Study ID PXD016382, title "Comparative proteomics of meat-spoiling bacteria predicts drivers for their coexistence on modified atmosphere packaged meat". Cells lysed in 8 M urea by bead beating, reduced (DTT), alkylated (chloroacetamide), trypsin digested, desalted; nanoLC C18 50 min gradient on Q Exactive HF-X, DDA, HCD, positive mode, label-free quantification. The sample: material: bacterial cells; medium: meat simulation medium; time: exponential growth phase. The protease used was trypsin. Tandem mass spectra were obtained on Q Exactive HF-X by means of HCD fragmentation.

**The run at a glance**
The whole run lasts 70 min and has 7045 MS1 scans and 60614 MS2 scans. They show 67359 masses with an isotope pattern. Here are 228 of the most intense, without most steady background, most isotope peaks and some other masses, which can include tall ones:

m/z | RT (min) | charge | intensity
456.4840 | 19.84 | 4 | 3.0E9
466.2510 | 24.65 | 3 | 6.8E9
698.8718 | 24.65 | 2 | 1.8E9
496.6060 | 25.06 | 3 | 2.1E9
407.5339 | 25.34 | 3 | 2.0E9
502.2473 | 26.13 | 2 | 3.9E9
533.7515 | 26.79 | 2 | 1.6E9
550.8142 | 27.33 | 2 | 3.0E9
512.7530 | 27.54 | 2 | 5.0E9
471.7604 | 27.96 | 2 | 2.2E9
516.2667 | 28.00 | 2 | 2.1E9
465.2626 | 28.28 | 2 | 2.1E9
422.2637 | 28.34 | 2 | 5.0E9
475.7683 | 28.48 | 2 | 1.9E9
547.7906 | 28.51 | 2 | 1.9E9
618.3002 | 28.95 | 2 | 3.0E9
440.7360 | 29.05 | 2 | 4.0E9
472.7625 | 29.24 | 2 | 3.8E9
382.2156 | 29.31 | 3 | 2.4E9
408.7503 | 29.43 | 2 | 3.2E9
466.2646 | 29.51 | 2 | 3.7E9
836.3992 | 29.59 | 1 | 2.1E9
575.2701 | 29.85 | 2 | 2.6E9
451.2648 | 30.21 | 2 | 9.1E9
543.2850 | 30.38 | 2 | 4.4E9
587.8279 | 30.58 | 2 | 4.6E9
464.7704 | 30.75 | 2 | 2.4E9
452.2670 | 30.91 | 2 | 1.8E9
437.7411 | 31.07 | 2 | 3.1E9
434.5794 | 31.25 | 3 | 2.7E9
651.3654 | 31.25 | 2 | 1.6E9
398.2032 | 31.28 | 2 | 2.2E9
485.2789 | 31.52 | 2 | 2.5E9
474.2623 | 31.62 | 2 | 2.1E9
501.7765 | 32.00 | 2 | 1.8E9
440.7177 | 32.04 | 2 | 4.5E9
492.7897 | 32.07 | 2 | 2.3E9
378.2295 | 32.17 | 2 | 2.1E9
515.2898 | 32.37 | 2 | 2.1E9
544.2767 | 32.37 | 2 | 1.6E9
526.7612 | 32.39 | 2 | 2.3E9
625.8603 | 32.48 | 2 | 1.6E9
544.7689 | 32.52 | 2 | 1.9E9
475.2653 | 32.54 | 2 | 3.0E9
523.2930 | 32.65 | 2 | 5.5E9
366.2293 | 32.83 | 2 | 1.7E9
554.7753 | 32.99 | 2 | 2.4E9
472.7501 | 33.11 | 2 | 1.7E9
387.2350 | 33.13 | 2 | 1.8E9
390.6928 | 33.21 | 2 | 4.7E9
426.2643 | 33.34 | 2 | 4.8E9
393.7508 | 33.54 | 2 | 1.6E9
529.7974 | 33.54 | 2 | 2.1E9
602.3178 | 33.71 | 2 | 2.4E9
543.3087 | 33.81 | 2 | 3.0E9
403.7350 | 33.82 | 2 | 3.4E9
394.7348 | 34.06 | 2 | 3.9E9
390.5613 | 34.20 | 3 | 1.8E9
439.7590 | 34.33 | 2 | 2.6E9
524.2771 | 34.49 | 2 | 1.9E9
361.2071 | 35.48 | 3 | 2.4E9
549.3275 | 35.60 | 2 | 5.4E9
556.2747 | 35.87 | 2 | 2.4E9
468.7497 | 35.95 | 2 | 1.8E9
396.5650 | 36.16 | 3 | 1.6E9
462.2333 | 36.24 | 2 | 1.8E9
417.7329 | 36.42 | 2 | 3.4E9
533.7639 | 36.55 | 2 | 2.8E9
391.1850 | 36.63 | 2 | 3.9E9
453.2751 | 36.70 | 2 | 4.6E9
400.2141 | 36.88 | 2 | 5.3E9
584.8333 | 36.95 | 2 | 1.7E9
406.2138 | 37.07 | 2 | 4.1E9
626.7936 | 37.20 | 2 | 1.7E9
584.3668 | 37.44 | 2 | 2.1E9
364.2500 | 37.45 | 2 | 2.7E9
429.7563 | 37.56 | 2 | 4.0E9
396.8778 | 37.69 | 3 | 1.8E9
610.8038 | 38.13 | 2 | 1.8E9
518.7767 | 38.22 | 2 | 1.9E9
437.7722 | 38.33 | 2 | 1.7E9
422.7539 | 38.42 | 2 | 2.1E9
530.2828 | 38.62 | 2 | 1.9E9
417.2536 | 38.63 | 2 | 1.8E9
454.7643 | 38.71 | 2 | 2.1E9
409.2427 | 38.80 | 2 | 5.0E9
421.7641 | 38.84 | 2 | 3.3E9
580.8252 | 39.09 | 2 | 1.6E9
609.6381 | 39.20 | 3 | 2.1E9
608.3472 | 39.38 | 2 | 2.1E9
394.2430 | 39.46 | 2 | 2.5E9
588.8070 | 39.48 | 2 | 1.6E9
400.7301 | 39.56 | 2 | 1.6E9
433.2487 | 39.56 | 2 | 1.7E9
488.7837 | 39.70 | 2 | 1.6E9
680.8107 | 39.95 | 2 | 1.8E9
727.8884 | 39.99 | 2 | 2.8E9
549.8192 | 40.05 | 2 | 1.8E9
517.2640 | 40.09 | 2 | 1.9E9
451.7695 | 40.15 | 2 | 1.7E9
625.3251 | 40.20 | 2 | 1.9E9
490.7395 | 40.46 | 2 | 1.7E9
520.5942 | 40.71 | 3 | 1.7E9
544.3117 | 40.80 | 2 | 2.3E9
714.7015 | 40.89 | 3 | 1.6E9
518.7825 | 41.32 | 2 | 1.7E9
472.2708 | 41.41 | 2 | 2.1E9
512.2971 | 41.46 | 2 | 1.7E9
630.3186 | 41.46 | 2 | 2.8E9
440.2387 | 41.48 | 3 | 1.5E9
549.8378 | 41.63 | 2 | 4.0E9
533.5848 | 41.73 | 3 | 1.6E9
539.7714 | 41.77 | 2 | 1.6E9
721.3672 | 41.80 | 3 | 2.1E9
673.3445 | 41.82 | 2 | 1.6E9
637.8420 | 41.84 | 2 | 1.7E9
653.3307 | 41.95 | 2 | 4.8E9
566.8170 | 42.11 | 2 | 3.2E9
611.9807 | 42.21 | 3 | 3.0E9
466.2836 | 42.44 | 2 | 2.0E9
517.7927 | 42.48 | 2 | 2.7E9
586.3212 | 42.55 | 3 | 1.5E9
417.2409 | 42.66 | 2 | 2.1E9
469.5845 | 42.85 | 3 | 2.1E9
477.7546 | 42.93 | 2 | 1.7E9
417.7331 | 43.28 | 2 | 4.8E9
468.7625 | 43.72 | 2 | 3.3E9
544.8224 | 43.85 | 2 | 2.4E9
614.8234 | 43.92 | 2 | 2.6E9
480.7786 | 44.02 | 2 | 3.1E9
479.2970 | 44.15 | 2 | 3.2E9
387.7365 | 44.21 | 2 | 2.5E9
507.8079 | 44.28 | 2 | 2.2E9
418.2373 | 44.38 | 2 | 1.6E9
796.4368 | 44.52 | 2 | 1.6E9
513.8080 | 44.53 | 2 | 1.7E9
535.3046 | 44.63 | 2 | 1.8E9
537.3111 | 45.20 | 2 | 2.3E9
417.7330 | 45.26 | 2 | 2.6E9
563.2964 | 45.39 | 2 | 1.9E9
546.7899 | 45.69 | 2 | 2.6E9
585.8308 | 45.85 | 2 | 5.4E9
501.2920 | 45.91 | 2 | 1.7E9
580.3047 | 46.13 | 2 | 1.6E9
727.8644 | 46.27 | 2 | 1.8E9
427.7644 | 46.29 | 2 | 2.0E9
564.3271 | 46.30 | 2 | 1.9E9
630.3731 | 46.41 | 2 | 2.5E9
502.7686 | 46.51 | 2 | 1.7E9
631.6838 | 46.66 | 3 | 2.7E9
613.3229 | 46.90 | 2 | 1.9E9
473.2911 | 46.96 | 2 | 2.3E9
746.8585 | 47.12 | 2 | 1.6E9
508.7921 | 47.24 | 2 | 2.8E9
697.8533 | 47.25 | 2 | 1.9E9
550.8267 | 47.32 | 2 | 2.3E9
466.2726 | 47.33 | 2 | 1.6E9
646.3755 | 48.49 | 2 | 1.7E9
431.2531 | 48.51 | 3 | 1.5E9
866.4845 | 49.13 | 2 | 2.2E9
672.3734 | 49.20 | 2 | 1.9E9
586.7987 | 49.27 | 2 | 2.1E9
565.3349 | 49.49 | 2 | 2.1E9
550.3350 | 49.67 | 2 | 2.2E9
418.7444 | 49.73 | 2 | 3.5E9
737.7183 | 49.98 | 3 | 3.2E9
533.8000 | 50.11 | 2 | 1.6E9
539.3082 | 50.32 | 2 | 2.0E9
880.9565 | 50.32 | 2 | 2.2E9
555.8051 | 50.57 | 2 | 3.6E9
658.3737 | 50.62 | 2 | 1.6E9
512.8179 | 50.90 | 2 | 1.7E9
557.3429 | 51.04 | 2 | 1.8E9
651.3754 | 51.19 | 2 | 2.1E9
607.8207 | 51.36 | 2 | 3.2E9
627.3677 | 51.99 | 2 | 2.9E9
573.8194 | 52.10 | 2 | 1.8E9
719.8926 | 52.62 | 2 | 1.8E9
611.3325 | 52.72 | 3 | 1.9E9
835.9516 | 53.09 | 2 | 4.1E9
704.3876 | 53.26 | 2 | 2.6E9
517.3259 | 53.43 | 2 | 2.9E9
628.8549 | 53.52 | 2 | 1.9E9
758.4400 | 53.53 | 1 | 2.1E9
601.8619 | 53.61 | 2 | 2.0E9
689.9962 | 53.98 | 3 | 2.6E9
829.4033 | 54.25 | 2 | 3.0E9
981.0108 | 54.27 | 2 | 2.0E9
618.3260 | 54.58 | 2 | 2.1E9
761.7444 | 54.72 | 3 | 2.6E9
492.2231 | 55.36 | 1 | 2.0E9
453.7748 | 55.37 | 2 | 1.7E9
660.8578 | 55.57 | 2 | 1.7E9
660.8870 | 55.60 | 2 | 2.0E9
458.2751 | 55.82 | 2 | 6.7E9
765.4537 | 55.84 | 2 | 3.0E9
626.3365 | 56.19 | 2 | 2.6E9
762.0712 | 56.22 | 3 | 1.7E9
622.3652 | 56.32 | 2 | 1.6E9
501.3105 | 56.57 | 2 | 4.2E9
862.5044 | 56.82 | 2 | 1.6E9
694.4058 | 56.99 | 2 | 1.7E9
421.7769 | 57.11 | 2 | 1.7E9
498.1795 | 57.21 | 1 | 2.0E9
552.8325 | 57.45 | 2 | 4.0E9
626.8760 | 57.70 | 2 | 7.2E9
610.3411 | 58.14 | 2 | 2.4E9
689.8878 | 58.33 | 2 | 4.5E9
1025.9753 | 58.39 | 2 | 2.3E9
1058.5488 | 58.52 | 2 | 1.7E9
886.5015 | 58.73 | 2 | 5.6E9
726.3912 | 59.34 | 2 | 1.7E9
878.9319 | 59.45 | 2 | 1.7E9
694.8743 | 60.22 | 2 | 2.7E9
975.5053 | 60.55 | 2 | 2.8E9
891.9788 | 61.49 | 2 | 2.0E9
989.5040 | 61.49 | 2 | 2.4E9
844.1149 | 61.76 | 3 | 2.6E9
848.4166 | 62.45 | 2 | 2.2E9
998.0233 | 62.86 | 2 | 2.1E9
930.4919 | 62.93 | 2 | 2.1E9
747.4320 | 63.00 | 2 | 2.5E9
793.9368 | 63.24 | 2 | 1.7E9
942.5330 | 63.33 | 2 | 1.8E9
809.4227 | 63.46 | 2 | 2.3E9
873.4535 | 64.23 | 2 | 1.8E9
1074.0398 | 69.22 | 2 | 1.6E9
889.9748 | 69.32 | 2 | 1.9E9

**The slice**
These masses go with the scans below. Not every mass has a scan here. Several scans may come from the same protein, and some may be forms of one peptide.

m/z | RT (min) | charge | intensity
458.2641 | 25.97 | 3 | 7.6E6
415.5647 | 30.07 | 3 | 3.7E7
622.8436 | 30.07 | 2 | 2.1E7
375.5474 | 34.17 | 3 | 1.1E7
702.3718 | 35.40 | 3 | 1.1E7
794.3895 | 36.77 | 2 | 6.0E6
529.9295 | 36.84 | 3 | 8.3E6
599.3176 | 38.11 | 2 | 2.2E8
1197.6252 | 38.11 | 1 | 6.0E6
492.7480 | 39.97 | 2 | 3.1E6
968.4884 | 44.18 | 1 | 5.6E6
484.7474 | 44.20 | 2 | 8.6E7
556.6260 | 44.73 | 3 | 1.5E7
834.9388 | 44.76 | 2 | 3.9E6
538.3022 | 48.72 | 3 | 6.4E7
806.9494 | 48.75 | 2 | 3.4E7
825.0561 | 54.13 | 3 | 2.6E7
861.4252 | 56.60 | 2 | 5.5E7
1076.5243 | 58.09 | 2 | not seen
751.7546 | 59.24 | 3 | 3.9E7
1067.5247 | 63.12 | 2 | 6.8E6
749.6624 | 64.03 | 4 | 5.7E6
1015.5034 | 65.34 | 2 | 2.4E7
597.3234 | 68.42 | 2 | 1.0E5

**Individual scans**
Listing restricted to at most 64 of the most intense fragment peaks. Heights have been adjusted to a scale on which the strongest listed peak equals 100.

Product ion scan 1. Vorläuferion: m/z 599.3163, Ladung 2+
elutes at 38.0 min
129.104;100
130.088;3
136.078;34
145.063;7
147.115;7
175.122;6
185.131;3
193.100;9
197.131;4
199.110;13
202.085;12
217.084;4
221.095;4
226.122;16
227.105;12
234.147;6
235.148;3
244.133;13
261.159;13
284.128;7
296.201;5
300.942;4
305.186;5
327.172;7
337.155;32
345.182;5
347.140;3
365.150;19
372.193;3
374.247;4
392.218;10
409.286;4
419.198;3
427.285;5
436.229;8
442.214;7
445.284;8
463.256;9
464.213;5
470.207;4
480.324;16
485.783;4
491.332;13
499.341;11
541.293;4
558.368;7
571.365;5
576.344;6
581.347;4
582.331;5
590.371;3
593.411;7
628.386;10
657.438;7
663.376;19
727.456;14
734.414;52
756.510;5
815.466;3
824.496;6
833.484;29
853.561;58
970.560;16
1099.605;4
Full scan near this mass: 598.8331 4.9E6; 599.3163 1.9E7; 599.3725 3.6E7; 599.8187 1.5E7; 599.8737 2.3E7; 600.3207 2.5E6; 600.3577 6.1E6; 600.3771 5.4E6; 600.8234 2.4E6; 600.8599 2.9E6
Interpretation: SGGYVASIASASK, 0.99
Marked peaks: y1-H2O = 129.104, y1-NH3 = 130.088, immonium Y = 136.078, b2 = 145.063, y1 = 147.115, b3 = 202.085, y2 = 234.147, y3 = 305.186, a4 = 337.155, b4-H2O = 347.140, b4 = 365.150, y4 = 392.218, y5 = 463.256, y6 = 576.344, y7 = 663.376, y8 = 734.414, y9-H2O = 815.466, y9 = 833.484
Apparently also in the isolation window: TDKPVVLAINK, charge 2, m/z 599.37; its peaks: b2 = 217.084, y2 = 261.159, b3 = 345.182, y3 = 374.247, y4 = 445.284, y5 = 558.368, y6 = 657.438, y7 = 756.510, b8 = 824.496, y8 = 853.561

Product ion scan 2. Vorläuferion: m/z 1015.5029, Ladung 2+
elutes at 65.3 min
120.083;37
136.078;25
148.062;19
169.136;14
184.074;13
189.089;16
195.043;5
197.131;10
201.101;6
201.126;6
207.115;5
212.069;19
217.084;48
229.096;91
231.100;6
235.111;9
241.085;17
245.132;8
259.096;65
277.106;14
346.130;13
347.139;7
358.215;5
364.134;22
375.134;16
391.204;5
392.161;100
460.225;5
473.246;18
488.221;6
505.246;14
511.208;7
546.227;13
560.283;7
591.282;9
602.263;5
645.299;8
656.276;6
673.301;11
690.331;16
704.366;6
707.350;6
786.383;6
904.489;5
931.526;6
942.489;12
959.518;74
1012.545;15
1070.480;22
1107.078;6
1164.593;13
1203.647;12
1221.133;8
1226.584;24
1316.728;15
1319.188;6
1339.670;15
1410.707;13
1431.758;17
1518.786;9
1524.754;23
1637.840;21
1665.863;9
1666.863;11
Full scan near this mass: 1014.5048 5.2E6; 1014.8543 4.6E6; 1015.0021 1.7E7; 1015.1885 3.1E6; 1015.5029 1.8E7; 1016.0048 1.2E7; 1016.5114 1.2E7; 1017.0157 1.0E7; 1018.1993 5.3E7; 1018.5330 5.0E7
Interpretation: NNYLNALRPFLDSFSEE isolated at M+1, 0.99
Marked peaks: immonium F = 120.083, immonium Y = 136.078, y1 = 148.062, internal SE-CO = 189.089, a2 = 201.101, internal SF-CO = 207.115, b2-NH3 = 212.069, internal SE = 217.084, b2 = 229.096, internal SF = 235.111, internal PF = 245.132, y2-H2O = 259.096, y2 = 277.106, y3-H2O = 346.130, internal PFL = 358.215, b3-NH3 = 375.134, internal NYL = 391.204, b3 = 392.161, internal PFLD = 473.246, b4-NH3 = 488.221, b4 = 505.246, y4 = 511.208, b5-NH3 = 602.263, b6-NH3 = 673.301, b6 = 690.331, internal PFLDSF = 707.350, b7-NH3 = 786.383, a8 = 931.526, b8-NH3 = 942.489, b8 = 959.518, y9 = 1070.480, b10 = 1203.647, y10 = 1226.584, b11 = 1316.728, y11 = 1339.670, y12 = 1410.707, b12 = 1431.758, b13 = 1518.786, y13 = 1524.754, y14 = 1637.840, b14 = 1665.863, b14 iso1 = 1666.863

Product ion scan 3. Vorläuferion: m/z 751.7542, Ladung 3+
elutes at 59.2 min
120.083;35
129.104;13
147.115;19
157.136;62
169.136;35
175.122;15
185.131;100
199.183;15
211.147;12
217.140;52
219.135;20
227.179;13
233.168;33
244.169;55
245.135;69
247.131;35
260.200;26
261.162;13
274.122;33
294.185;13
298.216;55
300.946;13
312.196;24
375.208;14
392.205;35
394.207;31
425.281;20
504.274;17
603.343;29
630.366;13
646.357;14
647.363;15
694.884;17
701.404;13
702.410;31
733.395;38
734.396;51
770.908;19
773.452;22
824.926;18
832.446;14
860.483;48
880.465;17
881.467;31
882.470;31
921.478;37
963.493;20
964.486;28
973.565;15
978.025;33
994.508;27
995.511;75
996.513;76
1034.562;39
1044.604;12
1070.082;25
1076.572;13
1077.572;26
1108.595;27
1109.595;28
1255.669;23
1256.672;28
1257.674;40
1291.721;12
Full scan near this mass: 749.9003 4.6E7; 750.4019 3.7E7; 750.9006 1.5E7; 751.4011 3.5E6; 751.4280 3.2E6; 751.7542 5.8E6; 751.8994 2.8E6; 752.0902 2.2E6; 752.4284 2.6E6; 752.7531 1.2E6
Interpretation: IALLSDVHGNSTALSAVVEDLK isolated at M+1, 0.99
Marked peaks: y1-H2O = 129.104, y1 = 147.115, a2 = 157.136, b2 = 185.131, y2 = 260.200, b3 = 298.216, y4 = 504.274, y5 = 603.343, y6 = 702.410, y15^2+ = 770.908, y7 = 773.452, y8 = 860.483, y18^2+ = 921.478, y9 = 973.565, y19^2+ = 978.025, y20^2+ = 1034.562, y10 = 1044.604, y21^2+ = 1070.082

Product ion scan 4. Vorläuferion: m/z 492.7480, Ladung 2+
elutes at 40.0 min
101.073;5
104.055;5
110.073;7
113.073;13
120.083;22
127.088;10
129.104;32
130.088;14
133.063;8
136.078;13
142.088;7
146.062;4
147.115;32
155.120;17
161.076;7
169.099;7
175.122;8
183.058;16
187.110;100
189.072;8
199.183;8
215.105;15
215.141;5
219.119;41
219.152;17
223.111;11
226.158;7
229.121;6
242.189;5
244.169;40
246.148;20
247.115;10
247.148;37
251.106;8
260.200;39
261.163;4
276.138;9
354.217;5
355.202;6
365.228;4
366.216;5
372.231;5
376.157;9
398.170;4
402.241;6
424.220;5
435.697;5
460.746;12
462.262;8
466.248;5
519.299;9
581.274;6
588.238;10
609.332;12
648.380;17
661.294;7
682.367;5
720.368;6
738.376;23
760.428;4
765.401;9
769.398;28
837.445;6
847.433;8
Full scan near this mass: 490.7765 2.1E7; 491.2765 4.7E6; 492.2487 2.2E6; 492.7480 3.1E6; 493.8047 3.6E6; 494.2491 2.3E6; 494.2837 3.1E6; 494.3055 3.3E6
Interpretation: M[+15.9949]VEFSDIK, 0.99
Marked peaks: immonium M = 104.055, immonium F = 120.083, y1-H2O = 129.104, y1-NH3 = 130.088, y1 = 147.115, a2 = 219.119, y2-H2O = 242.189, b2 = 247.115, y2 = 260.200, b3 = 376.157, precursor-CH4SO^2+ = 460.746, y4 = 462.262, y5 = 609.332, b6-CH4SO = 661.294, y6-H2O = 720.368, y6 = 738.376, y7 = 837.445
Apparently also in the isolation window: DVSYFQPK, charge 2, m/z 492.25; its peaks: b2 = 215.105, y2 = 244.169, y3 = 372.231, y4 = 519.299, y5 = 682.367, y6 = 769.398

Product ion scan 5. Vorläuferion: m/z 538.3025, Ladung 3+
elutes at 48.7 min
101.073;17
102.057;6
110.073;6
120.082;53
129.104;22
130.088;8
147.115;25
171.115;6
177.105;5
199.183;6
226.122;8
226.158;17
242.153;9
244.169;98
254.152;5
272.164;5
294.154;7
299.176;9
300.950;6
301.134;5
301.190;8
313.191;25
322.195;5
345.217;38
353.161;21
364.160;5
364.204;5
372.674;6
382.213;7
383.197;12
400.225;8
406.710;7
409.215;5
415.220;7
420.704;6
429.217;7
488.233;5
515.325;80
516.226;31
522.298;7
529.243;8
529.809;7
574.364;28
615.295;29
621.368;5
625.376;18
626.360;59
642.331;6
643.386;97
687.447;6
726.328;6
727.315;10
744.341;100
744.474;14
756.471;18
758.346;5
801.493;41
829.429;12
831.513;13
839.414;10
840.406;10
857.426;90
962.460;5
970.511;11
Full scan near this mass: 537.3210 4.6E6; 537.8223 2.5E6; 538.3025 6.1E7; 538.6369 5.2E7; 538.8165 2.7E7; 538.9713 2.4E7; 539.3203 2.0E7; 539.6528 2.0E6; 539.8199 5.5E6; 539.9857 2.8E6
Interpretation: NTHYVELIQGITPK, 0.99
Marked peaks: immonium Q = 101.073, immonium E = 102.057, immonium H = 110.073, y1-H2O = 129.104, y1-NH3 = 130.088, y1 = 147.115, internal GI = 171.115, y2-H2O = 226.158, internal IQ = 242.153, y2 = 244.169, internal GIT-H2O = 254.152, internal GIT = 272.164, internal IQG = 299.176, internal HY = 301.134, y6-H2O^2+ = 313.191, y6^2+ = 322.195, y3 = 345.217, b3 = 353.161, b6-NH3^2+ = 364.160, b6^2+ = 372.674, internal QGIT = 400.225, b7-NH3^2+ = 420.704, b7^2+ = 429.217, a4 = 488.233, y5 = 515.325, b4 = 516.226, b5 = 615.295, y6-H2O = 625.376, y6-NH3 = 626.360, y6 = 643.386, b6-H2O = 726.328, b6-NH3 = 727.315, b6 = 744.341, y7 = 756.471, a7 = 829.429, b7-H2O = 839.414, b7-NH3 = 840.406, b7 = 857.426, b8 = 970.511
Apparently also in the isolation window: AGFGGIGGTLVK, charge 2, m/z 538.82; its peaks: y6 = 574.364, y7 = 687.447, y8 = 744.474, y9 = 801.493

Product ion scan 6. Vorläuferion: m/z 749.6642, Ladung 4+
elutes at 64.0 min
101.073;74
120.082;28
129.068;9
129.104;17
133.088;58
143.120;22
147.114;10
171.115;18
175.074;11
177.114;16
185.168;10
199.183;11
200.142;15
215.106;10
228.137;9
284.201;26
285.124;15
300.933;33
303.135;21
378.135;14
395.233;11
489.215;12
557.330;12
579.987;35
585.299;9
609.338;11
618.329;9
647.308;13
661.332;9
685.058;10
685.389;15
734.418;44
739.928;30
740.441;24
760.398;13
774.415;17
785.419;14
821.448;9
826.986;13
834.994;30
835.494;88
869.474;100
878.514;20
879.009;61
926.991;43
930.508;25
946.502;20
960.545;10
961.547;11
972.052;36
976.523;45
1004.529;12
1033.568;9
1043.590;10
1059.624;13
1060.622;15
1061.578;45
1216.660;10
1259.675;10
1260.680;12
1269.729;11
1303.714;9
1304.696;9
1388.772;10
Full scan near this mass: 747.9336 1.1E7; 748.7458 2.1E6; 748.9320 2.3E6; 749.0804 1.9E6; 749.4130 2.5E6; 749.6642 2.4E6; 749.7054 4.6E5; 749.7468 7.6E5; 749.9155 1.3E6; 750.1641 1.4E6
Interpretation: LGIIDDFVGIVDPATLSHGKPDPEIFTK isolated at M+1, 0.90
Marked peaks: immonium F = 120.082, y1-H2O = 129.104, a2 = 143.120, y1 = 147.114, b2 = 171.115, b3 = 284.201, internal DDF = 378.135, y3 = 395.233, y16^3+ = 579.987, b6-H2O = 609.338, y17^3+ = 618.329, y6 = 734.418, b7 = 774.415, y14^2+ = 785.419, y16^2+ = 869.474, y17^2+ = 926.991, b9 = 930.508, y8 = 946.502, y18^2+ = 976.523, b10 = 1043.590, y20^2+ = 1061.578

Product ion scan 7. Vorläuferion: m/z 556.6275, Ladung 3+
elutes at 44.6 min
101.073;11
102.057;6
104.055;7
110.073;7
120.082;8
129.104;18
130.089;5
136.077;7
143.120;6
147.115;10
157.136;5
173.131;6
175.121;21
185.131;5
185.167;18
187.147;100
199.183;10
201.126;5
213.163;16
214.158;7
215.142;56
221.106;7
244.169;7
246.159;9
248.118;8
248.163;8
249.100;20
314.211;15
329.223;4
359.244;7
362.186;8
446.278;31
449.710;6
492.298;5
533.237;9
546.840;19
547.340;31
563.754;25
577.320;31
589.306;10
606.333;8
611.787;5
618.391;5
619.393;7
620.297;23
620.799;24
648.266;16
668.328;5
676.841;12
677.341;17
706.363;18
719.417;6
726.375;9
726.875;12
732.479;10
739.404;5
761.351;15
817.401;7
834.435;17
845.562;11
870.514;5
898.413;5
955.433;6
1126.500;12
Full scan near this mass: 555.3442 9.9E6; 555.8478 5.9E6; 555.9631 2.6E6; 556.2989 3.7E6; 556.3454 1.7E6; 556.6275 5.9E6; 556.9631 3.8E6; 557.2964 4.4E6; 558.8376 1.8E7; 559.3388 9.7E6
Interpretation: KVTYNLDQEMSLAR, 0.99
Marked peaks: immonium Q = 101.073, immonium E = 102.057, immonium M = 104.055, immonium Y = 136.077, y1 = 175.121, y2 = 246.159, b3 = 329.223, y3 = 359.244, y4 = 446.278, y5 = 577.320, b5-NH3 = 589.306, b5 = 606.333, y6 = 706.363, b6 = 719.417, y7-NH3 = 817.401, precursor^2+ = 834.435
Apparently also in the isolation window: TLVLIGNGHIDENDR, charge 3, m/z 555.96; its peaks: b2 = 215.142, b3 = 314.211, y4 = 533.237, y5 = 648.266, y6 = 761.351, y7 = 898.413, y8 = 955.433, y10 = 1126.500

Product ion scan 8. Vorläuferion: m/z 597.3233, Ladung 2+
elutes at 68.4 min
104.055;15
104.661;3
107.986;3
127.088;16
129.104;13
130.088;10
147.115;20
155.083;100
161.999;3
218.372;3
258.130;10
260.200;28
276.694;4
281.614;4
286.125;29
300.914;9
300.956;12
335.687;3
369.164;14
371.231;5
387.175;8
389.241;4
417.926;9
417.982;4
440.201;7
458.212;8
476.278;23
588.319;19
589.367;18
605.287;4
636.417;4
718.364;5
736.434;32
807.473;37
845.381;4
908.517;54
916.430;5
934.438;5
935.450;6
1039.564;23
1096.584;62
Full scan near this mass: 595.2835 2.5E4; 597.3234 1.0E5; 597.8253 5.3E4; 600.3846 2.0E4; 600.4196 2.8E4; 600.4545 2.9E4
Interpretation: PGMTAFLSEIK, 0.99
Marked peaks: immonium M = 104.055, a2 = 127.088, y1-H2O = 129.104, y1-NH3 = 130.088, y1 = 147.115, b2 = 155.083, a3 = 258.130, y2 = 260.200, b3 = 286.125, b4-H2O = 369.164, y3-H2O = 371.231, b4 = 387.175, y3 = 389.241, b5-H2O = 440.201, b5 = 458.212, y4 = 476.278, precursor-H2O^2+ = 588.319, y5 = 589.367, b6 = 605.287, b7 = 718.364, y6 = 736.434, y7 = 807.473, y8 = 908.517, b9-H2O = 916.430, b9 = 934.438, y9 = 1039.564, y10 = 1096.584

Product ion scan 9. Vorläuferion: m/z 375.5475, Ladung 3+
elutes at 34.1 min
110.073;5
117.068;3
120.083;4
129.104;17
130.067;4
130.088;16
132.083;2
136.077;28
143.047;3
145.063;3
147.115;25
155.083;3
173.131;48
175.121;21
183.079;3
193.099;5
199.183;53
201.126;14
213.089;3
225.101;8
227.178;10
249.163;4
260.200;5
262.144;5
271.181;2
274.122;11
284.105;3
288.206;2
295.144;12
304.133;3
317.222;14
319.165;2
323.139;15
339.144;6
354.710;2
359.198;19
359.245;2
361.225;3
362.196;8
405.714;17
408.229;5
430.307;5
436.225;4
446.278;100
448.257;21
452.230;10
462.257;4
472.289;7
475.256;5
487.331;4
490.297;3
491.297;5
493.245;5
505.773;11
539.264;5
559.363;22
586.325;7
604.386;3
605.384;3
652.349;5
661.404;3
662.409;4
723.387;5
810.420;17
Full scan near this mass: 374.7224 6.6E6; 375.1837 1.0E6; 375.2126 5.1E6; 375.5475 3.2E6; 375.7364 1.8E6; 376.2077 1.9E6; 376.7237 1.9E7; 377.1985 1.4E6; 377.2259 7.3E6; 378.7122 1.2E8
Interpretation: ISISHNLPDK isolated at M+1, 0.99
Marked peaks: immonium H = 110.073, y1-H2O = 129.104, y1-NH3 = 130.088, y1 = 147.115, a2 = 173.131, b2 = 201.126, y2 = 262.144, internal SHN = 339.144, y3 = 359.198, y6^2+ = 362.196, y7^2+ = 405.714, internal ISHN = 452.230, y8^2+ = 462.257, y9^2+ = 505.773, y5 = 586.325, b6 = 652.349, y6 = 723.387, y7 = 810.420

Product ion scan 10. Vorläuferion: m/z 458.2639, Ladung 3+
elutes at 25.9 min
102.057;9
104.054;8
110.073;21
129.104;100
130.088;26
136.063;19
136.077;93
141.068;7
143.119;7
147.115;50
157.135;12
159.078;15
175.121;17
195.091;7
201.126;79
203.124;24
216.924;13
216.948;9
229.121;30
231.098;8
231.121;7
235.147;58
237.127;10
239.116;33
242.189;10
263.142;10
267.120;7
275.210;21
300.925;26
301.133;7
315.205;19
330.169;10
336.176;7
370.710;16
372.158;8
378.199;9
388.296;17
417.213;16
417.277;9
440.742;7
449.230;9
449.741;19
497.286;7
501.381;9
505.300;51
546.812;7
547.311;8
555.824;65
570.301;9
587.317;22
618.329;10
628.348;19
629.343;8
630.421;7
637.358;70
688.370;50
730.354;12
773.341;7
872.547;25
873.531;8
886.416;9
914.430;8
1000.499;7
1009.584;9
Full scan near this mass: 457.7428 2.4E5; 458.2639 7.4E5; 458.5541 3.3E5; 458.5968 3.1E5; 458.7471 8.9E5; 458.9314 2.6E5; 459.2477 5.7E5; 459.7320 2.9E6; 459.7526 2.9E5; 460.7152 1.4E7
Interpretation: VYTHNQEILKK, 0.99
Marked peaks: immonium E = 102.057, immonium H = 110.073, y1-H2O = 129.104, y1-NH3 = 130.088, immonium Y = 136.077, y1 = 147.115, a2 = 235.147, internal TH = 239.116, internal LK = 242.189, b2 = 263.142, y2 = 275.210, internal NQE = 372.158, y3 = 388.296, y4 = 501.381, y8^2+ = 505.300, y9-NH3^2+ = 547.311, y9^2+ = 555.824, y10-H2O^2+ = 628.348, y5 = 630.421, y10^2+ = 637.358, y8 = 1009.584

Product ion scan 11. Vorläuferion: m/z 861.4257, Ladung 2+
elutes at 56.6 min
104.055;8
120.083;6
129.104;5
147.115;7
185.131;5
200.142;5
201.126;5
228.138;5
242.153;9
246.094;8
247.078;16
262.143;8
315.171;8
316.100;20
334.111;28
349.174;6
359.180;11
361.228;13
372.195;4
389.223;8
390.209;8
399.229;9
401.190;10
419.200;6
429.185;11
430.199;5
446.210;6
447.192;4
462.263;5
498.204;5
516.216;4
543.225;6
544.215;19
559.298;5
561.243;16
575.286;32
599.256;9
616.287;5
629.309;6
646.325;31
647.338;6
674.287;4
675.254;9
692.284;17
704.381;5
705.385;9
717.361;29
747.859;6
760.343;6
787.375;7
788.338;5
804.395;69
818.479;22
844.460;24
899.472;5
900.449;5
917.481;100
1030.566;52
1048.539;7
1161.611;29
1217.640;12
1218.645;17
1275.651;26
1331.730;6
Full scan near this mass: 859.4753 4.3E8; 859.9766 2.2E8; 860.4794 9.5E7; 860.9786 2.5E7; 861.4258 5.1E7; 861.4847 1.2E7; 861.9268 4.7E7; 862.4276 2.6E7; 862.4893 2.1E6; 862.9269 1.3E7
Interpretation: MDSLNMILSAAGQQDK, 0.99
Marked peaks: immonium M = 104.055, y1-H2O = 129.104, y1 = 147.115, internal LN-CO = 200.142, internal SL = 201.126, internal LN = 228.138, internal NM = 246.094, b2 = 247.078, y2 = 262.143, internal SLN = 315.171, b3-H2O = 316.100, b3 = 334.111, internal LNM = 359.180, y3-H2O = 372.195, a4 = 419.200, b4-H2O = 429.185, internal DSLN = 430.199, internal SLNM = 446.210, b4 = 447.192, b5-H2O = 543.225, b5-NH3 = 544.215, b5 = 561.243, y5 = 575.286, y6 = 646.325, b6-NH3 = 675.254, b6 = 692.284, y7 = 717.361, y8-NH3 = 787.375, b7-NH3 = 788.338, y8 = 804.395, y9-H2O = 899.472, b8-H2O = 900.449, y9 = 917.481, y10 = 1030.566, y11 = 1161.611, y12 = 1275.651

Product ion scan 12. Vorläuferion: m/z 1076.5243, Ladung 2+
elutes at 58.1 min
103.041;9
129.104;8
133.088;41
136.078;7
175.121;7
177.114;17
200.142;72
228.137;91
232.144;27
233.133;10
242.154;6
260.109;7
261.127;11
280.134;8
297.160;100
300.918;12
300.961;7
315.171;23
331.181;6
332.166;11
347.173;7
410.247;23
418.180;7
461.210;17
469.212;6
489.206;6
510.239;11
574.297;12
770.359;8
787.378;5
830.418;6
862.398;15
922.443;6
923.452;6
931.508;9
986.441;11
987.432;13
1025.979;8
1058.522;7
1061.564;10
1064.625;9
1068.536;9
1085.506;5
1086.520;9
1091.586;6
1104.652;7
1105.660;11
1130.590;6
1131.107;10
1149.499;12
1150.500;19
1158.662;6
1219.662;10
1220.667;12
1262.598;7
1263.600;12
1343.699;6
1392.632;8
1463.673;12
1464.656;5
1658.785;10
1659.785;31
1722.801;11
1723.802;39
Interpretation: NISLPYAELYSEM[+15.9949]IYDGR isolated at M+2, 0.99
Marked peaks: immonium Y = 136.078, y1 = 175.121, a2 = 200.142, b2 = 228.137, y2 = 232.144, internal PY-CO = 233.133, internal PY = 261.127, b3-H2O = 297.160, b3 = 315.171, internal PYA = 332.166, y3 = 347.173, b4-H2O = 410.247, internal PYAE = 461.210, y4 = 510.239, internal PYAEL = 574.297, y6 = 770.359, y8-CH4SO = 922.443, y8-CH4SO iso1 = 923.452, y8 = 986.441, y9-CH4SO = 1085.506, y9 = 1149.499, y9 iso1 = 1150.500, y10 = 1262.598, y10 iso1 = 1263.600, y14-CH4SO = 1658.785, y14-CH4SO iso1 = 1659.785, y14 = 1722.801, y14 iso1 = 1723.802

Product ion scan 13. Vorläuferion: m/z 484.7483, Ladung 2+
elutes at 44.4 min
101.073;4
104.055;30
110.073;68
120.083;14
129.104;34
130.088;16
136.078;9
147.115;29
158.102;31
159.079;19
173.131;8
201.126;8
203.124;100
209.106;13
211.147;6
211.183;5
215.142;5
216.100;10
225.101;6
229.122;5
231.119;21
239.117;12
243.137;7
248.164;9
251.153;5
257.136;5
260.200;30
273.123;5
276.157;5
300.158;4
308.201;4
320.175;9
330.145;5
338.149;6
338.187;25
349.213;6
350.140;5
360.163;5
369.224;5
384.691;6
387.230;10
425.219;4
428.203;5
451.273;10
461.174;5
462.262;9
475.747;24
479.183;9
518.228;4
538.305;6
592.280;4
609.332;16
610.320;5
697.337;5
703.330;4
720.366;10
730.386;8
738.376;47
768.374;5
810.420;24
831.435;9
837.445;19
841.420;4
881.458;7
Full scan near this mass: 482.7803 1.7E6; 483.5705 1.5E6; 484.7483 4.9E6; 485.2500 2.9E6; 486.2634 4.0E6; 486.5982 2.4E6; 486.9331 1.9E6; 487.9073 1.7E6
Compared with scan 4, this peptide measures about 16.00 Da lighter. Shared peaks include that scan's y1, y2, y4, y5, y6 and y7. Moved by the same mass: scan 4's b2 to 231.119, b3 to 360.163.
Interpretation: MVEFSDIK, 0.99
Marked peaks: immonium M = 104.055, immonium F = 120.083, y1-H2O = 129.104, y1-NH3 = 130.088, y1 = 147.115, internal VE-CO = 201.126, a2 = 203.124, internal VE = 229.122, b2 = 231.119, y2 = 260.200, internal FSD = 350.140, b3 = 360.163, y4 = 462.262, precursor-H2O^2+ = 475.747, internal EFSD = 479.183, y5 = 609.332, y6-H2O = 720.366, y6 = 738.376, y7 = 837.445

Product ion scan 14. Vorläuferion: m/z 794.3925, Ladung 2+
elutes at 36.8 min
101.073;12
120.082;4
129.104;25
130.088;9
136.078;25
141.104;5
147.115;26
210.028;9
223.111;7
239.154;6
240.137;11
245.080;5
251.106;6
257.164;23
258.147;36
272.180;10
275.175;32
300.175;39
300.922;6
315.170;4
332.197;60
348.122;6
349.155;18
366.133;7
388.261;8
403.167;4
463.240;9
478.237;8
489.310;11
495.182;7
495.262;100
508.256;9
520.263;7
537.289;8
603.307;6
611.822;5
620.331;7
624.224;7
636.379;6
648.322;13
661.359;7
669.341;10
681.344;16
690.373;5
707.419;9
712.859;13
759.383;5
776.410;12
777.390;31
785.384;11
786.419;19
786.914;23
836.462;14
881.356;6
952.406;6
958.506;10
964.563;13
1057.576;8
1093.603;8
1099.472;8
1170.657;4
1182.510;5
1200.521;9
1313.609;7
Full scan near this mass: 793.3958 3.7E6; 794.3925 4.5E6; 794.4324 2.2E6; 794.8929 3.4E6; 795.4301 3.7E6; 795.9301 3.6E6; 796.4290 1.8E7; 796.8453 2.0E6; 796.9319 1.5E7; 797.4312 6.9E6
Interpretation: YSDEEKEAFTIQK, 0.99
Marked peaks: immonium Q = 101.073, immonium F = 120.082, y1-H2O = 129.104, y1-NH3 = 130.088, immonium Y = 136.078, y1 = 147.115, a2 = 223.111, b2 = 251.106, y2-H2O = 257.164, y2-NH3 = 258.147, y2 = 275.175, b3-H2O = 348.122, b3 = 366.133, y3 = 388.261, y4 = 489.310, b4 = 495.182, y10^2+ = 611.822, b5 = 624.224, y5 = 636.379, y11^2+ = 669.341, y6 = 707.419, y12^2+ = 712.859, precursor-H2O^2+ = 785.384, y7 = 836.462, b7 = 881.356, b8 = 952.406, y8 = 964.563, y9 = 1093.603, b9 = 1099.472, b10-H2O = 1182.510, b10 = 1200.521, b11 = 1313.609

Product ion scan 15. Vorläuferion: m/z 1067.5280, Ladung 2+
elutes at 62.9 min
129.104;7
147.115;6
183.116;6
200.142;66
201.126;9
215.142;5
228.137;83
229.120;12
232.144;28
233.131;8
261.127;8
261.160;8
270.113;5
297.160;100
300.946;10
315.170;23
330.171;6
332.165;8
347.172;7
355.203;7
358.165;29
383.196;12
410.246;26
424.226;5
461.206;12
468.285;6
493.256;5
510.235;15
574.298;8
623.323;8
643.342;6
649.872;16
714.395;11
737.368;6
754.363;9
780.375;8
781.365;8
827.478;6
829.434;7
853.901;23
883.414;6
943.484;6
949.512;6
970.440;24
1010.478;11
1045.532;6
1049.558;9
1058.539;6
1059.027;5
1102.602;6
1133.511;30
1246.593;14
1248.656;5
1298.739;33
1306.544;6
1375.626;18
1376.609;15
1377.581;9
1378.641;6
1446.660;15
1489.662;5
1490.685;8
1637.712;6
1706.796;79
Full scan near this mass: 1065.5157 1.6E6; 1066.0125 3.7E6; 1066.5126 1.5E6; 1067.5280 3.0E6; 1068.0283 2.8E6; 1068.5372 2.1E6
Interpretation: NISLPYAELYSEMIYDGR, 0.99
Marked peaks: internal IS-H2O = 183.116, a2 = 200.142, internal IS = 201.126, b2 = 228.137, y2 = 232.144, internal PY-CO = 233.131, internal PY = 261.127, b3-H2O = 297.160, b3 = 315.170, internal PYA = 332.165, y3 = 347.172, b4-H2O = 410.246, internal PYAE = 461.206, y4 = 510.235, internal PYAEL = 574.298, y5 = 623.323, y6 = 754.363, y14^2+ = 853.901, y7 = 883.414, y8 = 970.440, y9 = 1133.511, y10 = 1246.593, y11 = 1375.626, y12 = 1446.660, y14 = 1706.796

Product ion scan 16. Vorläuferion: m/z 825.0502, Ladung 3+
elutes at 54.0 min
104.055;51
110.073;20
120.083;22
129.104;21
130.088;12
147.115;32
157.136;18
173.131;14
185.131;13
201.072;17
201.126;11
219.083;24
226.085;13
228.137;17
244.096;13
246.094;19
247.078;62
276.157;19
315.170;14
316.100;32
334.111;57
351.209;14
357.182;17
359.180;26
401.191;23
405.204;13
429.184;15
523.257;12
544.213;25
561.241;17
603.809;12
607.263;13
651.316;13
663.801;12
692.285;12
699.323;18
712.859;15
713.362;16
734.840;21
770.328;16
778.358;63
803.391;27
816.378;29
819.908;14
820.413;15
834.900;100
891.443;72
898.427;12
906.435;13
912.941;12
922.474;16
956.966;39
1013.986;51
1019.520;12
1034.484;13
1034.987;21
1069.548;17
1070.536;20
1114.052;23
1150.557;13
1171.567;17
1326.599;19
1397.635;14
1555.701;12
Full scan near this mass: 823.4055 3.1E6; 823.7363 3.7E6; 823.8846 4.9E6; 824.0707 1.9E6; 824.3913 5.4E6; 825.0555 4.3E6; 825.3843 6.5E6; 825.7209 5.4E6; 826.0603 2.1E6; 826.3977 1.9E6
Relative to scan 11, the neutral mass is about 751.29 Da heavier. The peaks in common include that scan's b2, b3, b5, b6 and y1. Moved by the same mass: that scan's y5 to 1326.599 (y11 here), y6 to 1397.635 (y12 here), y8 to 1555.701 (y14 here).
Interpretation: MDSLNMILSAAGQQDKYSDEEK, 0.90
Marked peaks: immonium M = 104.055, y1-H2O = 129.104, y1-NH3 = 130.088, y1 = 147.115, internal SL-CO = 173.131, internal SL = 201.126, a2 = 219.083, internal LN = 228.137, internal QD = 244.096, internal NM = 246.094, b2 = 247.078, y2 = 276.157, internal SLN = 315.170, b3-H2O = 316.100, b3 = 334.111, internal LNM = 359.180, y3 = 405.204, b4-H2O = 429.184, b5-NH3 = 544.213, b5 = 561.241, y5 = 607.263, y11^2+ = 663.801, b6 = 692.285, y12^2+ = 699.323, y13^2+ = 734.840, y6 = 770.328, y14^2+ = 778.358, y15^2+ = 834.900, y16^2+ = 891.443, y7 = 898.427, y17^2+ = 956.966, y18^2+ = 1013.986, b19^2+ = 1034.987, y19^2+ = 1070.536, y20^2+ = 1114.052, y21^2+ = 1171.567, y11 = 1326.599, y12 = 1397.635, y14 = 1555.701

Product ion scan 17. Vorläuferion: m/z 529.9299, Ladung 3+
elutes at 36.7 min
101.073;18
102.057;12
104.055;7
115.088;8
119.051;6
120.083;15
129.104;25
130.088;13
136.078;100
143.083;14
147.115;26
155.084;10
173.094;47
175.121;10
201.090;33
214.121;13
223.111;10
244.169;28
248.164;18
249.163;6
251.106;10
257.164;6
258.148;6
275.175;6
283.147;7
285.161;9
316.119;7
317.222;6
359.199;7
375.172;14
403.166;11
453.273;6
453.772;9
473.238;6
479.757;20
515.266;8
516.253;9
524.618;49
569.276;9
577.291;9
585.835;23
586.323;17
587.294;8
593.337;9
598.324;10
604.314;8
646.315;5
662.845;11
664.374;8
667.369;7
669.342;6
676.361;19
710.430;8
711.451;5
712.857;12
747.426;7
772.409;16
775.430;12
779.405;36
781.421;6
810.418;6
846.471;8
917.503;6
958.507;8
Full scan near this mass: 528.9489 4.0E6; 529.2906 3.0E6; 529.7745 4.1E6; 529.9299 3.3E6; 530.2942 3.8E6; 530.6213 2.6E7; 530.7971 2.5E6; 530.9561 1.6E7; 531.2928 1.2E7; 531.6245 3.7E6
Same neutral mass as scan 14, at another charge and at about the same time. The peaks in common include scan 14's b2, y1, y2, y11^2+ and y12^2+.
Interpretation: YSDEEKEAFTIQK, 0.90
Marked peaks: immonium Q = 101.073, immonium E = 102.057, immonium F = 120.083, y1-H2O = 129.104, y1-NH3 = 130.088, immonium Y = 136.078, y1 = 147.115, a2 = 223.111, b2 = 251.106, y2-H2O = 257.164, y2-NH3 = 258.148, y2 = 275.175, y11^2+ = 669.342, y12^2+ = 712.857
Apparently also in the isolation window: AAAAVVSDDLK, charge 2, m/z 530.30; its peaks: b2 = 143.083, b3 = 214.121, b4 = 285.161, y5 = 577.291, y6 = 676.361, y7 = 775.430, y8 = 846.471, y9 = 917.503

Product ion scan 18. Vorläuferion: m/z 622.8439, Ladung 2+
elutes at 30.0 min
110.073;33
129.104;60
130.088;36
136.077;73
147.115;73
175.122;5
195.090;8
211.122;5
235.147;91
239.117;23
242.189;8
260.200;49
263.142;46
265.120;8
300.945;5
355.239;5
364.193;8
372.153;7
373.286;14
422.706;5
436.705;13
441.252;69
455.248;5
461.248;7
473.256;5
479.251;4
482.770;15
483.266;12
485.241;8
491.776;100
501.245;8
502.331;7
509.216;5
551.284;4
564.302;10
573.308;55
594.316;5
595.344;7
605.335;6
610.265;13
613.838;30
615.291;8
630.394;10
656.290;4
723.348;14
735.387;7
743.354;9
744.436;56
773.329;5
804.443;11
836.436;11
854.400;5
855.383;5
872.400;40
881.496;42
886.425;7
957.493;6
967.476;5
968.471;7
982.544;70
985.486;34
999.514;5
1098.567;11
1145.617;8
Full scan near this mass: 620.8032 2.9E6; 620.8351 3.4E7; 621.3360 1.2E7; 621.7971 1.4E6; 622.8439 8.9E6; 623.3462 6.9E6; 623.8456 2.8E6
Compared with scan 10, the neutral mass is about 128.10 Da lighter. Recurring here: that scan's b2 and y1. Moved by the same mass, divided by the ion's charge: scan 10's y3 to 260.200 (y2 here), y4 to 373.286 (y3 here), y5 to 502.331 (y4 here), y8 to 881.496 (y7 here), y8^2+ to 441.252 (y7^2+ here).
Interpretation: VYTHNQEILK, 0.99
Marked peaks: immonium H = 110.073, y1-H2O = 129.104, y1-NH3 = 130.088, immonium Y = 136.077, y1 = 147.115, internal TH-CO = 211.122, a2 = 235.147, internal TH = 239.117, y2-H2O = 242.189, y2 = 260.200, b2 = 263.142, internal YT = 265.120, b3 = 364.193, y3 = 373.286, b7^2+ = 436.705, y7^2+ = 441.252, y8-H2O^2+ = 482.770, y8-NH3^2+ = 483.266, internal NQEI = 485.241, y8^2+ = 491.776, y4 = 502.331, internal HNQE = 509.216, y9-H2O^2+ = 564.302, y9^2+ = 573.308, precursor-H2O^2+ = 613.838, b5 = 615.291, y5 = 630.394, b6 = 743.354, y6 = 744.436, b7 = 872.400, y7 = 881.496, a8 = 957.493, b8-H2O = 967.476, y8 = 982.544, b8 = 985.486, b9 = 1098.567, y9 = 1145.617

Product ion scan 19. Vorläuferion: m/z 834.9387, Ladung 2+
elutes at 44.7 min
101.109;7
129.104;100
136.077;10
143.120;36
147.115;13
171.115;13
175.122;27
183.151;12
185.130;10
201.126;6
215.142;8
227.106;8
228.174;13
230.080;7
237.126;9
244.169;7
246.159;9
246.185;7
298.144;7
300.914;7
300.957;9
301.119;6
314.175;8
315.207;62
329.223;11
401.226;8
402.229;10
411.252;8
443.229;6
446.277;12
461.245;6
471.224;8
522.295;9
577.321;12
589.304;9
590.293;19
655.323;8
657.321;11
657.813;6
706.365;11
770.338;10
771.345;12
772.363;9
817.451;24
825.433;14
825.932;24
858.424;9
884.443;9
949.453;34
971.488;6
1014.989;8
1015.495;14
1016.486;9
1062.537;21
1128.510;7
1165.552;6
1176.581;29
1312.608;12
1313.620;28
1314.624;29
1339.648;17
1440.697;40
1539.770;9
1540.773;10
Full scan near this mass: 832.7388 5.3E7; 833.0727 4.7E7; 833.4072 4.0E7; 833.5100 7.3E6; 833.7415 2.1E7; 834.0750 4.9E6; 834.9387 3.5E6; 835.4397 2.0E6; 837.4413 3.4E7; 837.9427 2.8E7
Interpretation: KVTYNLDQEMSLAR isolated at M+1, 0.99
Marked peaks: a1 = 101.109, immonium Y = 136.077, y1 = 175.122, b2 = 228.174, y2 = 246.159, b3 = 329.223, y4 = 446.277, internal NLDQ = 471.224, y5 = 577.321, b5-NH3 = 589.304, b11^2+ = 655.323, y6 = 706.365, precursor-H2O^2+ = 825.433, precursor-H2O^2+ iso1 = 825.932, y8 = 949.453, y9 = 1062.537, y10 = 1176.581, y11 = 1339.648, y12 = 1440.697, y13 = 1539.770, y13 iso1 = 1540.773

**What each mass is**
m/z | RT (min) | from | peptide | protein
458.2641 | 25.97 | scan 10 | VYTHNQEILKK | Calcineurin-like phosphoesterase domain-containing protein (A0ABP2B0C1)
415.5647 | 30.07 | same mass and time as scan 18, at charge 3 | VYTHNQEILK | Calcineurin-like phosphoesterase domain-containing protein (A0ABP2B0C1)
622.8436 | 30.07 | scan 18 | VYTHNQEILK | Calcineurin-like phosphoesterase domain-containing protein (A0ABP2B0C1)
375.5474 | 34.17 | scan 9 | ISISHNLPDK isolated at M+1 | Calcineurin-like phosphoesterase domain-containing protein (A0ABP2B0C1)
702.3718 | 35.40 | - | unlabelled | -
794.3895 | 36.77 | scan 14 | YSDEEKEAFTIQK | pgmB
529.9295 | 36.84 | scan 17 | YSDEEKEAFTIQK | pgmB
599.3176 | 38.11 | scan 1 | SGGYVASIASASK | pgmB
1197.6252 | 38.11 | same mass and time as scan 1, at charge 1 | SGGYVASIASASK | pgmB
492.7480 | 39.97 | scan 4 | M[+15.9949]VEFSDIK | pgmB
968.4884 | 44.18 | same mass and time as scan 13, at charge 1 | MVEFSDIK | pgmB
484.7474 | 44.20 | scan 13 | MVEFSDIK | pgmB
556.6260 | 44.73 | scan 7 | KVTYNLDQEMSLAR | Calcineurin-like phosphoesterase domain-containing protein (A0ABP2B0C1)
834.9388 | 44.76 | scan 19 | KVTYNLDQEMSLAR isolated at M+1 | Calcineurin-like phosphoesterase domain-containing protein (A0ABP2B0C1)
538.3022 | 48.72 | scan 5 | NTHYVELIQGITPK | pgmB
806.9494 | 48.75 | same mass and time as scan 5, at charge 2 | NTHYVELIQGITPK | pgmB
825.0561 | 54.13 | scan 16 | MDSLNMILSAAGQQDKYSDEEK | pgmB
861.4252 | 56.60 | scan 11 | MDSLNMILSAAGQQDK | pgmB
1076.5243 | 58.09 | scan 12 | NISLPYAELYSEM[+15.9949]IYDGR isolated at M+2 | a variant or close relative of Calcineurin-like phosphoesterase domain-containing protein (A0ABP2B0C1)
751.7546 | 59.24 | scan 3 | IALLSDVHGNSTALSAVVEDLK isolated at M+1 | Calcineurin-like phosphoesterase domain-containing protein (A0ABP2B0C1)
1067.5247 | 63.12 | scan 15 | NISLPYAELYSEMIYDGR | a variant or close relative of Calcineurin-like phosphoesterase domain-containing protein (A0ABP2B0C1)
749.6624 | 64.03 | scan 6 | LGIIDDFVGIVDPATLSHGKPDPEIFTK isolated at M+1 | pgmB
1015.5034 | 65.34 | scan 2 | NNYLNALRPFLDSFSEE isolated at M+1 | Calcineurin-like phosphoesterase domain-containing protein (A0ABP2B0C1)
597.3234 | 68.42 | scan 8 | PGMTAFLSEIK | pgmB

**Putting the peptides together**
- Scans 1, 4, 5, 6, 8, 11, 13, 14, 16 and 17: 8 peptides of Beta-phosphoglucomutase (pgmB, A0A9Q3STY4). These scans cover residues 1-8, 54-96, 100-123 and 132-159 of its 226 residues.
- Scans 2, 3, 7, 9, 10, 12, 15, 18 and 19: 7 peptides of Calcineurin-like phosphoesterase domain-containing protein (C122C_1172, A0ABP2B0C1) or of its close relatives.